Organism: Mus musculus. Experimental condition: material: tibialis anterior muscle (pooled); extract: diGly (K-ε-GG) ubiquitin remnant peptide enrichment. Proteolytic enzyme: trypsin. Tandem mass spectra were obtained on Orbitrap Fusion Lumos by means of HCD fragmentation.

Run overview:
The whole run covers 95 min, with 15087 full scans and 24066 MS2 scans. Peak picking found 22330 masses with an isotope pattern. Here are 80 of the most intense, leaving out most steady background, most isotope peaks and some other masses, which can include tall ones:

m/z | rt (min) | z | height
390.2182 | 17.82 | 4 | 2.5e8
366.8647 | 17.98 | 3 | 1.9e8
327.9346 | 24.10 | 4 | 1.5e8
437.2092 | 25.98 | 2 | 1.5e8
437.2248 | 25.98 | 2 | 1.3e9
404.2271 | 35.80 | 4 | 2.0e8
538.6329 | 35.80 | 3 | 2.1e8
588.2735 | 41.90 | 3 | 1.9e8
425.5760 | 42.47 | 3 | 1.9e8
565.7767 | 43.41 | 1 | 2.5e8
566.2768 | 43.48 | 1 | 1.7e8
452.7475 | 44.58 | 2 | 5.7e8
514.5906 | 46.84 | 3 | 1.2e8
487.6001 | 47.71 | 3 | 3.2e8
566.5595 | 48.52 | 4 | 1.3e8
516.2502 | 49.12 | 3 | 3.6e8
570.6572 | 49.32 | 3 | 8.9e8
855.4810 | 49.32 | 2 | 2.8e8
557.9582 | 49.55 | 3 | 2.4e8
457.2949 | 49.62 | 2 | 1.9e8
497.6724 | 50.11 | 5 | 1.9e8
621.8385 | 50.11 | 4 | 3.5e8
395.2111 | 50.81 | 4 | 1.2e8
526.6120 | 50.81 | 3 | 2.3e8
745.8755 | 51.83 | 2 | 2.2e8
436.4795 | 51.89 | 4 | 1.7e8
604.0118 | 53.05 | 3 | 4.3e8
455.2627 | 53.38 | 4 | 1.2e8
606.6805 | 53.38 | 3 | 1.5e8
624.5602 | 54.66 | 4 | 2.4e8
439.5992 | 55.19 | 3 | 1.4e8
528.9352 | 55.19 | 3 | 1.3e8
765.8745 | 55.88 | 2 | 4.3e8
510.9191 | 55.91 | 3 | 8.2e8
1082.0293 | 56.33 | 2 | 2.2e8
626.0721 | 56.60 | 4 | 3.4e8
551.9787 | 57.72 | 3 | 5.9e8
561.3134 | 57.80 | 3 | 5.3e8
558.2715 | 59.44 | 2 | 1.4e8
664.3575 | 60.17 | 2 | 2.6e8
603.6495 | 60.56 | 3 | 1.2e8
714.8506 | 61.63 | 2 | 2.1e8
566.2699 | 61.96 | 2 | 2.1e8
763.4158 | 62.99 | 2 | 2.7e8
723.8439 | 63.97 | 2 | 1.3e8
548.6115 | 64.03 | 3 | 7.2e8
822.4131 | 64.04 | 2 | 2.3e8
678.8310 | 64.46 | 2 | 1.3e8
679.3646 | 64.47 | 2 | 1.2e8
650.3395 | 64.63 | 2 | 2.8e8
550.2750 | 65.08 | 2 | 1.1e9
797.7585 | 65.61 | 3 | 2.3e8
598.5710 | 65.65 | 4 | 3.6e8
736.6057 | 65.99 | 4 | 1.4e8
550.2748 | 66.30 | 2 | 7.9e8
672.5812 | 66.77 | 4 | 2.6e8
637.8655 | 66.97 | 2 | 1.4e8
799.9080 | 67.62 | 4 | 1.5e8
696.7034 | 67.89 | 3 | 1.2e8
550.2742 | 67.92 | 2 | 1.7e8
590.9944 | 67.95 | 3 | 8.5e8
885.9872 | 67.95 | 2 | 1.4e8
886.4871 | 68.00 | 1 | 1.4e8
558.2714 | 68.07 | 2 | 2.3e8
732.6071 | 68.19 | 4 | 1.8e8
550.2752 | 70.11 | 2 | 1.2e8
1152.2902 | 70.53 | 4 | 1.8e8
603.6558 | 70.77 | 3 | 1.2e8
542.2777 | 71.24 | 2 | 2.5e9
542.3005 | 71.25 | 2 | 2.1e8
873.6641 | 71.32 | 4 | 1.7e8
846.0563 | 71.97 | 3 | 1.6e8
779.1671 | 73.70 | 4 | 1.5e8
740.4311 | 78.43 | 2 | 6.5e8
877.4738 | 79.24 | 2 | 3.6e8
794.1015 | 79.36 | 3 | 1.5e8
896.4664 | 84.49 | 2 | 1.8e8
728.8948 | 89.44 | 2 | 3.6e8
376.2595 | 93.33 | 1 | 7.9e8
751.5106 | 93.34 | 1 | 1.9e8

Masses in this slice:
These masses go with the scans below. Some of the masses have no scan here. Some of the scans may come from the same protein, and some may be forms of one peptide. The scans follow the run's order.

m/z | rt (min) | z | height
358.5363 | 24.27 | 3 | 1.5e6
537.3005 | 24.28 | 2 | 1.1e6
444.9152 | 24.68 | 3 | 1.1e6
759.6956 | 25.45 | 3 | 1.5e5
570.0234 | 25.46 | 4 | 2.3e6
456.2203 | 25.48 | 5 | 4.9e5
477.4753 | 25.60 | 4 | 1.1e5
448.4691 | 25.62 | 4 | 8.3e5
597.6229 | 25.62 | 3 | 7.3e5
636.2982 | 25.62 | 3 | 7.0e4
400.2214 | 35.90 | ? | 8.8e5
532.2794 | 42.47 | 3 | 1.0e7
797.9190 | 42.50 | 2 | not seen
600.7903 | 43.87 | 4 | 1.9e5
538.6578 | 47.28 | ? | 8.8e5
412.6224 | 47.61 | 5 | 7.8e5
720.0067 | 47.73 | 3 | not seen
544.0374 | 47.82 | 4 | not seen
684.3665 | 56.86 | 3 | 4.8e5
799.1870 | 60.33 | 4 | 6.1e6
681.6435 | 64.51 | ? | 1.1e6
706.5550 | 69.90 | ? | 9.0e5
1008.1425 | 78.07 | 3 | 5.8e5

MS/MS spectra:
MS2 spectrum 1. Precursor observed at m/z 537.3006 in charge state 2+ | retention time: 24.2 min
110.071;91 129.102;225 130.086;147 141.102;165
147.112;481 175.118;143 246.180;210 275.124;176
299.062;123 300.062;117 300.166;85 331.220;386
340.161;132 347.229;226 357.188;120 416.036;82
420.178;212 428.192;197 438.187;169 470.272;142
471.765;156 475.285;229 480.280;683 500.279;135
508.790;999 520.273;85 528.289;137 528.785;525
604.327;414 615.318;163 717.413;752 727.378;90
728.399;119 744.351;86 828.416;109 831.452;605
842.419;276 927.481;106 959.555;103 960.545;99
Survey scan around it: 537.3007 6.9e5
Proposed peptide: K(gg)NLEQTVK (prob. 99%)
From: Myosin-1 (Myh1, Q5SX40) (or a close relative)
Assignments: 129.102 y(1)-H2O | 130.086 y(1)-NH3 | 147.112 y(1) | 246.180 y(2) | 300.166 b(4)^2+ | 340.161 b(2)-NH3 | 347.229 y(3) | 357.188 b(2) | 470.272 b(3) | 475.285 y(4) | 528.289 prec-H2O^2+ | 528.785 prec-NH3^2+ | 604.327 y(5) | 717.413 y(6) | 727.378 b(5) | 828.416 b(6) | 831.452 y(7) | 927.481 b(7)

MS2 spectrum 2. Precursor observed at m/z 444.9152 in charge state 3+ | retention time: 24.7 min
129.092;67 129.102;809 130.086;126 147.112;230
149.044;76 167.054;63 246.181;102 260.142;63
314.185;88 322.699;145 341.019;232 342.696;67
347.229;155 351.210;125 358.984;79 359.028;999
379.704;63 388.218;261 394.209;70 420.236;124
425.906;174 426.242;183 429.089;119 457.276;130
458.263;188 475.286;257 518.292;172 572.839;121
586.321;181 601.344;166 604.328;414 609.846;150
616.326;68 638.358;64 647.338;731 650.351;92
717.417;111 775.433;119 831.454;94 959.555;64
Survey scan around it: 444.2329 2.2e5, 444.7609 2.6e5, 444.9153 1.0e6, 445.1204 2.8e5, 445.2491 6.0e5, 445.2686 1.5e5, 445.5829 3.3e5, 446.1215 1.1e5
Against scan 1, this peptide measures about 259.14 Da heavier. Recurring here: scan 1's y(1), y(2), y(3), y(4), y(5), y(6) and y(7). Shifted by that mass: scan 1's b(2) to 616.326 (b(4) here).
Proposed peptide: MKK(gg)NLEQTVK (prob. 50%); MK(gg)KNLEQTVK (prob. 45%)
Same sequence; the site is what is uncertain.
From: Myosin-1 (Myh1, Q5SX40) (or a close relative)
Assignments, assuming the first: 129.102 y(1)-H2O | 130.086 y(1)-NH3 | 147.112 y(1) | 246.181 y(2) | 260.142 b(2) | 347.229 y(3) | 457.276 y(4)-H2O | 458.263 y(4)-NH3 | 475.286 y(4) | 586.321 y(5)-H2O | 601.344 y(9)^2+ | 604.328 y(5) | 616.326 b(4) | 717.417 y(6) | 831.454 y(7)

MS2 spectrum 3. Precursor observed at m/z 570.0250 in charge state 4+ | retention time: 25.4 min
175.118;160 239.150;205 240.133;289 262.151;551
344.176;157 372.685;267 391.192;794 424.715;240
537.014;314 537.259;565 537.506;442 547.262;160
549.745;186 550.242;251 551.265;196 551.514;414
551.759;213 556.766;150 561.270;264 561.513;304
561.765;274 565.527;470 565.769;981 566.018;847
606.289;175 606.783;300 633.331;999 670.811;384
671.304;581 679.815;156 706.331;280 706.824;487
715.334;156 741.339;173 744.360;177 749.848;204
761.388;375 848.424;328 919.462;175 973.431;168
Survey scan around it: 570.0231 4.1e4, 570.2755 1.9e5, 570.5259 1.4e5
Proposed peptide: QKYEETHAELEASQK(gg)ESR (prob. 90%)
From: Myosin-1 (Myh1, Q5SX40)
Assignments: 175.118 y(1) | 239.150 b(2)-H2O | 240.133 b(2)-NH3 | 262.151 y(2) | 372.685 y(5)-NH3^2+ | 391.192 y(3) | 424.715 y(6)^2+ | 549.745 b(9)-H2O^2+ | 550.242 b(9)-NH3^2+ | 565.527 prec-H2O^4+ | 565.769 prec-NH3^4+ | 566.018 prec-NH3^4+ isotope | 606.289 b(10)-H2O^2+ | 606.783 b(10)-NH3^2+ | 633.331 y(4) | 670.811 b(11)-H2O^2+ | 671.304 b(11)-NH3^2+ | 679.815 b(11)^2+ | 706.331 b(12)-H2O^2+ | 706.824 b(12)-NH3^2+ | 715.334 b(12)^2+ | 744.360 y(5)-NH3 | 749.848 b(13)-H2O^2+ | 761.388 y(5) | 848.424 y(6) | 919.462 y(7)

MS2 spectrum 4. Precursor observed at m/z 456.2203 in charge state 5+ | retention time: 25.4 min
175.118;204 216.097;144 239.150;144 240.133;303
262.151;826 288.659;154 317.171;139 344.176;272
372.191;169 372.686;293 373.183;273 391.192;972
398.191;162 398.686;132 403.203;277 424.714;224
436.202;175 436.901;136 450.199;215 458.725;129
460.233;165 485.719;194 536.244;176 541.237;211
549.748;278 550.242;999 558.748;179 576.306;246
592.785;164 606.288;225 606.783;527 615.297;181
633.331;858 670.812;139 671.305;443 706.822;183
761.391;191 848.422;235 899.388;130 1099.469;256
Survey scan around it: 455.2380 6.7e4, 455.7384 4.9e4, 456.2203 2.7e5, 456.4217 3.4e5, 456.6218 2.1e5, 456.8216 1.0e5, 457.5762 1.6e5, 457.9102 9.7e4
The same neutral mass as scan 3, at another charge and at about the same time. The peaks in common include that scan's y(1), y(2), y(3), y(4), y(5), y(6) and y(6)^2+.
Proposed peptide: QKYEETHAELEASQK(gg)ESR (prob. 99%)
From: Myosin-1 (Myh1, Q5SX40)
Assignments: 175.118 y(1) | 216.097 int SQ | 239.150 b(2)-H2O | 240.133 b(2)-NH3 | 262.151 y(2) | 317.171 y(4)^2+ | 372.191 y(5)-H2O^2+ | 372.686 y(5)-NH3^2+ | 373.183 y(3)-H2O | 391.192 y(3) | 403.203 b(3)-NH3 | 424.714 y(6)^2+ | 450.199 b(7)-NH3^2+ | 460.233 y(7)^2+ | 485.719 b(8)-NH3^2+ | 549.748 b(9)-H2O^2+ | 550.242 b(9)-NH3^2+ | 558.748 b(9)^2+ | 606.288 b(10)-H2O^2+ | 606.783 b(10)-NH3^2+ | 615.297 b(10)^2+ | 633.331 y(4) | 670.812 b(11)-H2O^2+ | 671.305 b(11)-NH3^2+ | 706.822 b(12)-NH3^2+ | 761.391 y(5) | 848.422 y(6) | 899.388 b(7)-NH3 | 1099.469 b(9)-NH3

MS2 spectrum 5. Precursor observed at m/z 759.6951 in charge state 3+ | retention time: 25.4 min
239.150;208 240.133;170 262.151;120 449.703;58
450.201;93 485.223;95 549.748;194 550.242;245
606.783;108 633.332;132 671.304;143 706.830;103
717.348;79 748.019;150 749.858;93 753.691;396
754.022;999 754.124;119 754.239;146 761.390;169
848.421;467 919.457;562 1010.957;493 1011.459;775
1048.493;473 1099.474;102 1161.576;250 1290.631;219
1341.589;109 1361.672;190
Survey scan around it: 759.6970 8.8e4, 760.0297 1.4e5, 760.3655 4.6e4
The same neutral mass as scan 4, at another charge and at about the same time. Recurring here: scan 4's y(2), y(4), y(5) and y(6).
Proposed peptide: QKYEETHAELEASQK(gg)ESR (prob. 99%)
From: Myosin-1 (Myh1, Q5SX40)
Assignments: 239.150 b(2)-H2O | 240.133 b(2)-NH3 | 262.151 y(2) | 449.703 b(7)-H2O^2+ | 450.201 b(7)-NH3^2+ | 485.223 b(8)-H2O^2+ | 549.748 b(9)-H2O^2+ | 550.242 b(9)-NH3^2+ | 606.783 b(10)-NH3^2+ | 633.332 y(4) | 671.304 b(11)-NH3^2+ | 706.830 b(12)-NH3^2+ | 749.858 y(12)^2+ | 753.691 prec-H2O^3+ | 754.022 prec-NH3^3+ | 761.390 y(5) | 848.421 y(6) | 919.457 y(7) | 1010.957 y(16)^2+ | 1011.459 y(16)^2+ isotope | 1048.493 y(8) | 1099.474 b(9)-NH3 | 1161.576 y(9) | 1290.631 y(10) | 1341.589 b(11)-NH3 | 1361.672 y(11)

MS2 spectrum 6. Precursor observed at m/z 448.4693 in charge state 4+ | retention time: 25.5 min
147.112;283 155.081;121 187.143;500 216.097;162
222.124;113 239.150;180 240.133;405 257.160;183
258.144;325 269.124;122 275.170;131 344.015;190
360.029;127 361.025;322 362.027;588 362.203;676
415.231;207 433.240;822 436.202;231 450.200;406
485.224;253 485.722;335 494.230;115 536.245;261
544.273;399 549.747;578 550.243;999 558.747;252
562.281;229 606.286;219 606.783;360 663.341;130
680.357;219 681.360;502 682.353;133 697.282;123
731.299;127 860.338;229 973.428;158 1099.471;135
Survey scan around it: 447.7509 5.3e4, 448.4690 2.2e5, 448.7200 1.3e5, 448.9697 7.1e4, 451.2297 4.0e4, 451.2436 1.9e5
Relative to scan 5, the neutral mass is about 486.22 Da lighter. Moved by the same mass: scan 5's y(4) to 147.112 (y(1) here), y(5) to 275.170 (y(2) here), y(6) to 362.203 (y(3) here), y(7) to 433.240 (y(4) here), y(8) to 562.281 (y(5) here).
Proposed peptide: QKYEETHAELEASQK (prob. 99%)
From: Myosin-1 (Myh1, Q5SX40) (or a close relative)
Assignments: 147.112 y(1) | 216.097 int SQ | 239.150 b(2)-H2O | 240.133 b(2)-NH3 | 257.160 b(2) | 258.144 y(2)-NH3 | 275.170 y(2) | 362.203 y(3) | 415.231 y(4)-H2O | 433.240 y(4) | 450.200 b(7)-NH3^2+ | 485.224 b(8)-H2O^2+ | 494.230 b(8)^2+ | 544.273 y(5)-H2O | 549.747 b(9)-H2O^2+ | 558.747 b(9)^2+ | 562.281 y(5) | 606.286 b(10)-H2O^2+ | 606.783 b(10)-NH3^2+ | 1099.471 b(9)-NH3

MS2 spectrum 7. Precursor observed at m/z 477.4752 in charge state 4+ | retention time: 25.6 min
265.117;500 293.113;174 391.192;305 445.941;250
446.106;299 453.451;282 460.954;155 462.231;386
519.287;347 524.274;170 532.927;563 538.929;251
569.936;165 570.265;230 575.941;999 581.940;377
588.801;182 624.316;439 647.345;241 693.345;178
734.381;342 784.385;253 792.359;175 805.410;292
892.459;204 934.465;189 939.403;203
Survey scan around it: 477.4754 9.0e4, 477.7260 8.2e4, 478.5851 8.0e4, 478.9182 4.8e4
Proposed peptide: YEETHAELEASQKESR (prob. 99%)
From: Myosin-1 (Myh1, Q5SX40)
Assignments: 265.117 a(2) | 293.113 b(2) | 391.192 y(3) | 462.231 y(12)^3+ | 519.287 y(4) | 524.274 y(9)^2+ | 538.929 y(14)^3+ | 581.940 y(15)^3+ | 588.801 y(10)^2+ | 624.316 y(11)^2+ | 647.345 y(5) | 734.381 y(6) | 805.410 y(7) | 934.465 y(8)

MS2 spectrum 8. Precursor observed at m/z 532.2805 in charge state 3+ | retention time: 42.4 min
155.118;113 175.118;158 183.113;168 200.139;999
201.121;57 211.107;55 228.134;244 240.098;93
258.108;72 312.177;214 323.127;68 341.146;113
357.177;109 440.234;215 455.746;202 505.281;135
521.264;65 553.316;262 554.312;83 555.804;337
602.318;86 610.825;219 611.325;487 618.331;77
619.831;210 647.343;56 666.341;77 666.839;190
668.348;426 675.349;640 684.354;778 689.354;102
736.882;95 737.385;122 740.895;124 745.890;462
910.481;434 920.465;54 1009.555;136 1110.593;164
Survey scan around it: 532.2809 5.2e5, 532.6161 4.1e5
Proposed peptide: NLEQTVK(gg)DLQHR (prob. 99%)
From: Myosin-1 (Myh1, Q5SX40) (or a close relative)
Assignments: 175.118 y(1) | 183.113 int TV-H2O | 200.139 a(2) | 201.121 int TV | 211.107 b(2)-NH3 | 228.134 b(2) | 240.098 int EQ-H2O | 258.108 int EQ | 312.177 y(2) | 357.177 b(3) | 440.234 y(3) | 455.746 y(6)^2+ | 505.281 y(7)^2+ | 553.316 y(4) | 555.804 y(8)^2+ | 610.825 y(9)-H2O^2+ | 611.325 y(9)-NH3^2+ | 619.831 y(9)^2+ | 668.348 y(5) | 675.349 y(10)-H2O^2+ | 684.354 y(10)^2+ | 740.895 y(11)^2+ | 910.481 y(6) | 1009.555 y(7) | 1110.593 y(8)

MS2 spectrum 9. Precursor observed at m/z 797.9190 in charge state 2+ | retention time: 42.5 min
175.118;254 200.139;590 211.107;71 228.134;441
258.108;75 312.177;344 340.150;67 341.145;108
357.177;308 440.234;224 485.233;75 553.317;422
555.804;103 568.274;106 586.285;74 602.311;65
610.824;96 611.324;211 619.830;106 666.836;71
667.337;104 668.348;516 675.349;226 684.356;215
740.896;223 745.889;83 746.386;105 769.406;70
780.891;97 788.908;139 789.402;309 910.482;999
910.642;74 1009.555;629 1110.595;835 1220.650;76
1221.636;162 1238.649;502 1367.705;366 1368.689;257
Same neutral mass as scan 8, in a different charge state and at about the same time. The peaks in common include that scan's y(5), y(6), y(7), y(8), y(8)^2+, y(9)^2+, y(10)^2+ and y(11)^2+.
Proposed peptide: NLEQTVK(gg)DLQHR (prob. 99%)
From: Myosin-1 (Myh1, Q5SX40) (or a close relative)
Assignments: 175.118 y(1) | 200.139 a(2) | 211.107 b(2)-NH3 | 228.134 b(2) | 258.108 int EQ | 312.177 y(2) | 340.150 b(3)-NH3 | 357.177 b(3) | 440.234 y(3) | 485.233 b(4) | 553.317 y(4) | 555.804 y(8)^2+ | 568.274 b(5)-H2O | 586.285 b(5) | 610.824 y(9)-H2O^2+ | 611.324 y(9)-NH3^2+ | 619.830 y(9)^2+ | 667.337 b(6)-H2O | 668.348 y(5) | 675.349 y(10)-H2O^2+ | 684.356 y(10)^2+ | 740.896 y(11)^2+ | 788.908 prec-H2O^2+ | 789.402 prec-NH3^2+ | 910.482 y(6) | 1009.555 y(7) | 1110.595 y(8) | 1220.650 y(9)-H2O | 1221.636 y(9)-NH3 | 1238.649 y(9) | 1367.705 y(10)

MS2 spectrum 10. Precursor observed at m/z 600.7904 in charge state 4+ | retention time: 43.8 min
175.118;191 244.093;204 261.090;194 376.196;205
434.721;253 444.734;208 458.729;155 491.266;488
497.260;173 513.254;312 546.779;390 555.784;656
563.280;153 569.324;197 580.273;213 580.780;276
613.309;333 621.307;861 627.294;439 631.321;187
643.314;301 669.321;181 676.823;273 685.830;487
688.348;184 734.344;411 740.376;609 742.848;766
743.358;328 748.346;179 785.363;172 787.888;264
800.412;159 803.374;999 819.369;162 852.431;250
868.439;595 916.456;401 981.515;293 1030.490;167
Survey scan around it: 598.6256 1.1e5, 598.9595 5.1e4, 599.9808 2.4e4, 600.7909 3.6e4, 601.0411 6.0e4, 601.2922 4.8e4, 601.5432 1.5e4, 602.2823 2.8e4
Proposed peptide: KK(gg)MEGDLNEMEIQLNHSNR (prob. 75%); K(gg)KMEGDLNEMEIQLNHSNR (prob. 25%)
Same sequence; the site is what is uncertain.
From: Myosin-1 (Myh1, Q5SX40) (or a close relative)
Assignments, assuming the first: 175.118 y(1) | 244.093 int NE | 261.090 int ME | 376.196 y(3) | 434.721 y(7)^2+ | 458.729 b(7)^2+ | 491.266 y(8)^2+ | 513.254 y(4) | 546.779 y(9)-H2O^2+ | 555.784 y(9)^2+ | 580.273 b(9)^2+ | 580.780 b(9)^2+ isotope | 613.309 b(4)-H2O | 621.307 y(10)^2+ | 627.294 y(5) | 631.321 b(4) | 676.823 y(11)-H2O^2+ | 685.830 y(11)^2+ | 688.348 b(5) | 734.344 y(12)-NH3^2+ | 740.376 y(6) | 742.848 y(12)^2+ | 785.363 b(6)-H2O | 803.374 b(6) | 868.439 y(7) | 916.456 b(7) | 981.515 y(8) | 1030.490 b(8)

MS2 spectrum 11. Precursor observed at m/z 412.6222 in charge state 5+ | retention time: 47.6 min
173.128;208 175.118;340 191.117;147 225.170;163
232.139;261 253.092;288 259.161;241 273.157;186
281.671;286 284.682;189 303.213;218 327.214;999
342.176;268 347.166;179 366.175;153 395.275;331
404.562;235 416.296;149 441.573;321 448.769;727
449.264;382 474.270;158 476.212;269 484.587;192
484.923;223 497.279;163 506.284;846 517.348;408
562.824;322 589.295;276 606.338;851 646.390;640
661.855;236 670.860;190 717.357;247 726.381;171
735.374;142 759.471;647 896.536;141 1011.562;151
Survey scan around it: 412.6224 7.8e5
Proposed peptide: IKNAYEESLDHLETLKR (prob. 99%)
From: Myosin-1 (Myh1, Q5SX40)
Assignments: 175.118 y(1) | 253.092 int DH | 303.213 y(2) | 366.175 int LDH | 404.562 y(10)^3+ | 416.296 y(3) | 448.769 y(7)^2+ | 497.279 y(8)-H2O^2+ | 506.284 y(8)^2+ | 517.348 y(4) | 562.824 y(9)^2+ | 606.338 y(10)^2+ | 646.390 y(5) | 661.855 y(11)-H2O^2+ | 670.860 y(11)^2+ | 726.381 y(12)-H2O^2+ | 735.374 y(12)^2+ | 759.471 y(6) | 896.536 y(7) | 1011.562 y(8)

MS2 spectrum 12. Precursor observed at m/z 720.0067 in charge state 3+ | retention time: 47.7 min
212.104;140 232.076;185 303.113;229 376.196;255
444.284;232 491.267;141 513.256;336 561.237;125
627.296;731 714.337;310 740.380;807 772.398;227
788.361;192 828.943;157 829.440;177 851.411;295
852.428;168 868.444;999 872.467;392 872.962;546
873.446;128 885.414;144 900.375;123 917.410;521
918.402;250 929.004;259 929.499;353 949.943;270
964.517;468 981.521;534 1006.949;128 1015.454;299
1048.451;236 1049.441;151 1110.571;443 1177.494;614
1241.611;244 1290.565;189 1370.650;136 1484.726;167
Proposed peptide: KMEGDLNEMEIQLNHSNR (prob. 99%)
From: Myosin-1 (Myh1, Q5SX40) (or a close relative)
Assignments: 376.196 y(3) | 491.267 y(8)^2+ | 513.256 y(4) | 561.237 b(5) | 627.296 y(5) | 714.337 prec-NH3^3+ | 740.380 y(6) | 788.361 b(7) | 851.411 y(7)-NH3 | 868.444 y(7) | 885.414 y(15)^2+ | 900.375 b(8)-NH3 | 917.410 b(8) | 949.943 y(16)^2+ | 981.521 y(8) | 1006.949 y(17)-NH3^2+ | 1015.454 y(17)^2+ | 1048.451 b(9) | 1110.571 y(9) | 1177.494 b(10) | 1241.611 y(10) | 1290.565 b(11) | 1370.650 y(11)

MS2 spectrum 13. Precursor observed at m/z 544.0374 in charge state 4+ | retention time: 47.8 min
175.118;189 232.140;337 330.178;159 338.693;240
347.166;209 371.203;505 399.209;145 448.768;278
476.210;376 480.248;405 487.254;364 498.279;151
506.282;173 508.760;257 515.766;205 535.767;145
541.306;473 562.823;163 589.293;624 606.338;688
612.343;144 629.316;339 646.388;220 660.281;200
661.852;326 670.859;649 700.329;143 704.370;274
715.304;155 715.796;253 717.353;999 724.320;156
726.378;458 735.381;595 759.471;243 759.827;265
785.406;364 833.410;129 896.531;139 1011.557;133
Relative to scan 11, the neutral mass is about 114.05 Da heavier. Shared peaks include scan 11's y(7), y(7)^2+, y(8), y(8)^2+, y(9)^2+, y(10)^2+, y(11)^2+ and y(12)^2+.
Proposed peptide: IK(gg)NAYEESLDHLETLKR (prob. 99%)
From: Myosin-1 (Myh1, Q5SX40)
Assignments: 175.118 y(1) | 448.768 y(7)^2+ | 506.282 y(8)^2+ | 515.766 y(16)^4+ | 541.306 b(4) | 562.823 y(9)^2+ | 606.338 y(10)^2+ | 646.388 y(5) | 661.852 y(11)-H2O^2+ | 670.859 y(11)^2+ | 704.370 b(5) | 726.378 y(12)-H2O^2+ | 735.381 y(12)^2+ | 759.471 y(6) | 833.410 b(6) | 896.531 y(7) | 1011.557 y(8)

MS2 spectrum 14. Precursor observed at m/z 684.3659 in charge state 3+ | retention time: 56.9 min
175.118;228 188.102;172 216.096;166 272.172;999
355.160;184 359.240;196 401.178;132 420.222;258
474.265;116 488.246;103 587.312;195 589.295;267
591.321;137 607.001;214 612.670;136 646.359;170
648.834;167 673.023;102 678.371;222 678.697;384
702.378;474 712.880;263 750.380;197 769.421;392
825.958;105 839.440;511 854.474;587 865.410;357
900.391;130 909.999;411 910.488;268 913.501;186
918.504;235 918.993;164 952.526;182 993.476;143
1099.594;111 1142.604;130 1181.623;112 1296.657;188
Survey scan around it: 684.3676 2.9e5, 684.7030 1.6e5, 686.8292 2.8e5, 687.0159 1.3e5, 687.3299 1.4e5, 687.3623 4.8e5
Proposed peptide: NTQGILKDTQLHLDDALR (prob. 99%)
From: Myosin-1 (Myh1, Q5SX40) (or a close relative)
Assignments: 175.118 y(1) | 188.102 a(2) | 216.096 b(2) | 359.240 y(3) | 401.178 b(4) | 420.222 y(7)^2+ | 474.265 y(4) | 589.295 y(5) | 591.321 y(10)^2+ | 612.670 y(16)^3+ | 646.359 y(17)^3+ | 648.834 y(11)^2+ | 678.371 prec-H2O^3+ | 678.697 prec-NH3^3+ | 702.378 y(6) | 712.880 y(12)^2+ | 769.421 y(13)^2+ | 825.958 y(14)^2+ | 839.440 y(7) | 854.474 y(15)^2+ | 909.999 y(16)-NH3^2+ | 918.504 y(16)^2+ | 952.526 y(8) | 1181.623 y(10) | 1296.657 y(11)

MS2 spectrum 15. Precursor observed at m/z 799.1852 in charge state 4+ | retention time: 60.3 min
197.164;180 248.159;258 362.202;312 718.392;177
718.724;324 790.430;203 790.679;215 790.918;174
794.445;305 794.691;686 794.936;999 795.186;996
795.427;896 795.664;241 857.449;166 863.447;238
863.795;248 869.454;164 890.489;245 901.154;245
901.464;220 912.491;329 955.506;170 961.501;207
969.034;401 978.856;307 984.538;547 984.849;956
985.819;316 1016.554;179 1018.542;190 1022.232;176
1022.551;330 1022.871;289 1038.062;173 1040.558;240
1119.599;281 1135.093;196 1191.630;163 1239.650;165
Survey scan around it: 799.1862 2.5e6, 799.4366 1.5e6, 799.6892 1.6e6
Proposed peptide: KIAEQELLDASERVQLLHTQNTSLINTK as its M+1 isotope (prob. 70%); KIAEQELLDASERVQ(deam)LLHTQNTSLINTK (prob. 10%)
The extra dalton could be deamidation or an isotope peak.
From: Myosin-1 (Myh1, Q5SX40) (or a close relative), if the peptide is right
Assignments, assuming the first: 248.159 y(2) | 362.202 y(3) | 718.392 y(19)^3+ | 718.724 y(19)^3+ isotope | 795.427 b(7)-NH3 | 890.489 y(8) | 912.491 b(16)^2+ | 969.034 b(17)^2+ | 1018.542 y(9) | 1022.551 b(9)-H2O | 1040.558 b(9) | 1119.599 y(10)

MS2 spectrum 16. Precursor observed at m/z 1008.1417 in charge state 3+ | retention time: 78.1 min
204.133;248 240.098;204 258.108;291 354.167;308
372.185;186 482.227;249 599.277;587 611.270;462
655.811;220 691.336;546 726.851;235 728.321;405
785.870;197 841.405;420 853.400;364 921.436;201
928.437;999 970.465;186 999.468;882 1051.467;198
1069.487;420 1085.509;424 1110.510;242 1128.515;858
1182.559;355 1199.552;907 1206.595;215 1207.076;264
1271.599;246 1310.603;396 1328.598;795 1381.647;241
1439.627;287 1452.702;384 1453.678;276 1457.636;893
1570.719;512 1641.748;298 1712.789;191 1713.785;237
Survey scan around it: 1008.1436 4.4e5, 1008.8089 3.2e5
Proposed peptide: (pyro)-QIEQEK(gg)SELQAALEEAEASLEHEEGK (prob. 99%)
From: Myosin-1 (Myh1, Q5SX40)
Assignments: 204.133 y(2) | 240.098 int EQ-H2O | 258.108 int EQ | 354.167 b(3) | 372.185 int EK(gg) | 482.227 b(4) | 599.277 y(5) | 611.270 b(5) | 655.811 b(10)^2+ | 691.336 b(11)^2+ | 726.851 b(12)^2+ | 728.321 y(6) | 785.870 y(14)^2+ | 841.405 y(7) | 853.400 b(6) | 928.437 y(8) | 999.468 y(9) | 1051.467 b(8)-H2O | 1069.487 b(8) | 1085.509 y(20)^2+ | 1110.510 y(10)-H2O | 1128.515 y(10) | 1182.559 b(9) | 1199.552 y(11) | 1206.595 y(21)^2+ | 1310.603 b(10) | 1328.598 y(12) | 1381.647 b(11) | 1439.627 y(13)-H2O | 1452.702 b(12) | 1457.636 y(13) | 1570.719 y(14) | 1641.748 y(15) | 1712.789 y(16) | 1713.785 y(16) isotope

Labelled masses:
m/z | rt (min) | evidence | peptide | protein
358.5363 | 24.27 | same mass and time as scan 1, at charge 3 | K(gg)NLEQTVK | Myh1 (or a close relative)
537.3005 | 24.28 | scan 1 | K(gg)NLEQTVK | Myh1 (or a close relative)
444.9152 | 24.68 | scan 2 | MKK(gg)NLEQTVK (site uncertain) | Myh1 (or a close relative)
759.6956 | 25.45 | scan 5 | QKYEETHAELEASQK(gg)ESR | Myh1
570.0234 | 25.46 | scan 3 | QKYEETHAELEASQK(gg)ESR | Myh1
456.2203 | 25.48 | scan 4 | QKYEETHAELEASQK(gg)ESR | Myh1
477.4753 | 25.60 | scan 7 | YEETHAELEASQKESR | Myh1
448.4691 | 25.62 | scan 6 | QKYEETHAELEASQK | Myh1 (or a close relative)
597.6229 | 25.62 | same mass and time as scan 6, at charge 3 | QKYEETHAELEASQK | Myh1 (or a close relative)
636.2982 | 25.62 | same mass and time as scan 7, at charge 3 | YEETHAELEASQKESR | Myh1
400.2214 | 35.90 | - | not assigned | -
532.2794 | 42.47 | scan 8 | NLEQTVK(gg)DLQHR | Myh1 (or a close relative)
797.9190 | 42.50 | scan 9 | NLEQTVK(gg)DLQHR | Myh1 (or a close relative)
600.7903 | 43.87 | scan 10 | KK(gg)MEGDLNEMEIQLNHSNR (site uncertain) | Myh1 (or a close relative)
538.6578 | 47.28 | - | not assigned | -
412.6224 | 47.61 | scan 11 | IKNAYEESLDHLETLKR | Myh1
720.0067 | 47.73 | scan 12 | KMEGDLNEMEIQLNHSNR | Myh1 (or a close relative)
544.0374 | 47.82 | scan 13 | IK(gg)NAYEESLDHLETLKR | Myh1
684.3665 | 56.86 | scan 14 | NTQGILKDTQLHLDDALR | Myh1 (or a close relative)
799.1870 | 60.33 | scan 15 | KIAEQELLDASERVQLLHTQNTSLINTK as its M+1 isotope (uncertain) | Myh1 (or a close relative), if the peptide is right
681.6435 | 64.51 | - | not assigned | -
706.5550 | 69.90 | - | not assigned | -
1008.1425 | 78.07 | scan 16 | (pyro)-QIEQEK(gg)SELQAALEEAEASLEHEEGK | Myh1

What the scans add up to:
- Scans 1, 2, 3, 4, 5, 6, 7, 8, 9, 10, 11, 12, 13, 14 and 16: 11 peptides of Myosin-1 (Myh1, Q5SX40). These scans cover residues 1465-1482, 1491-1507, 1539-1564, 1623-1641, 1652-1669 and 1789-1803 of its 1942 residues. 7 of the peptides could also come from a close relative. Scan 15 may belong here too.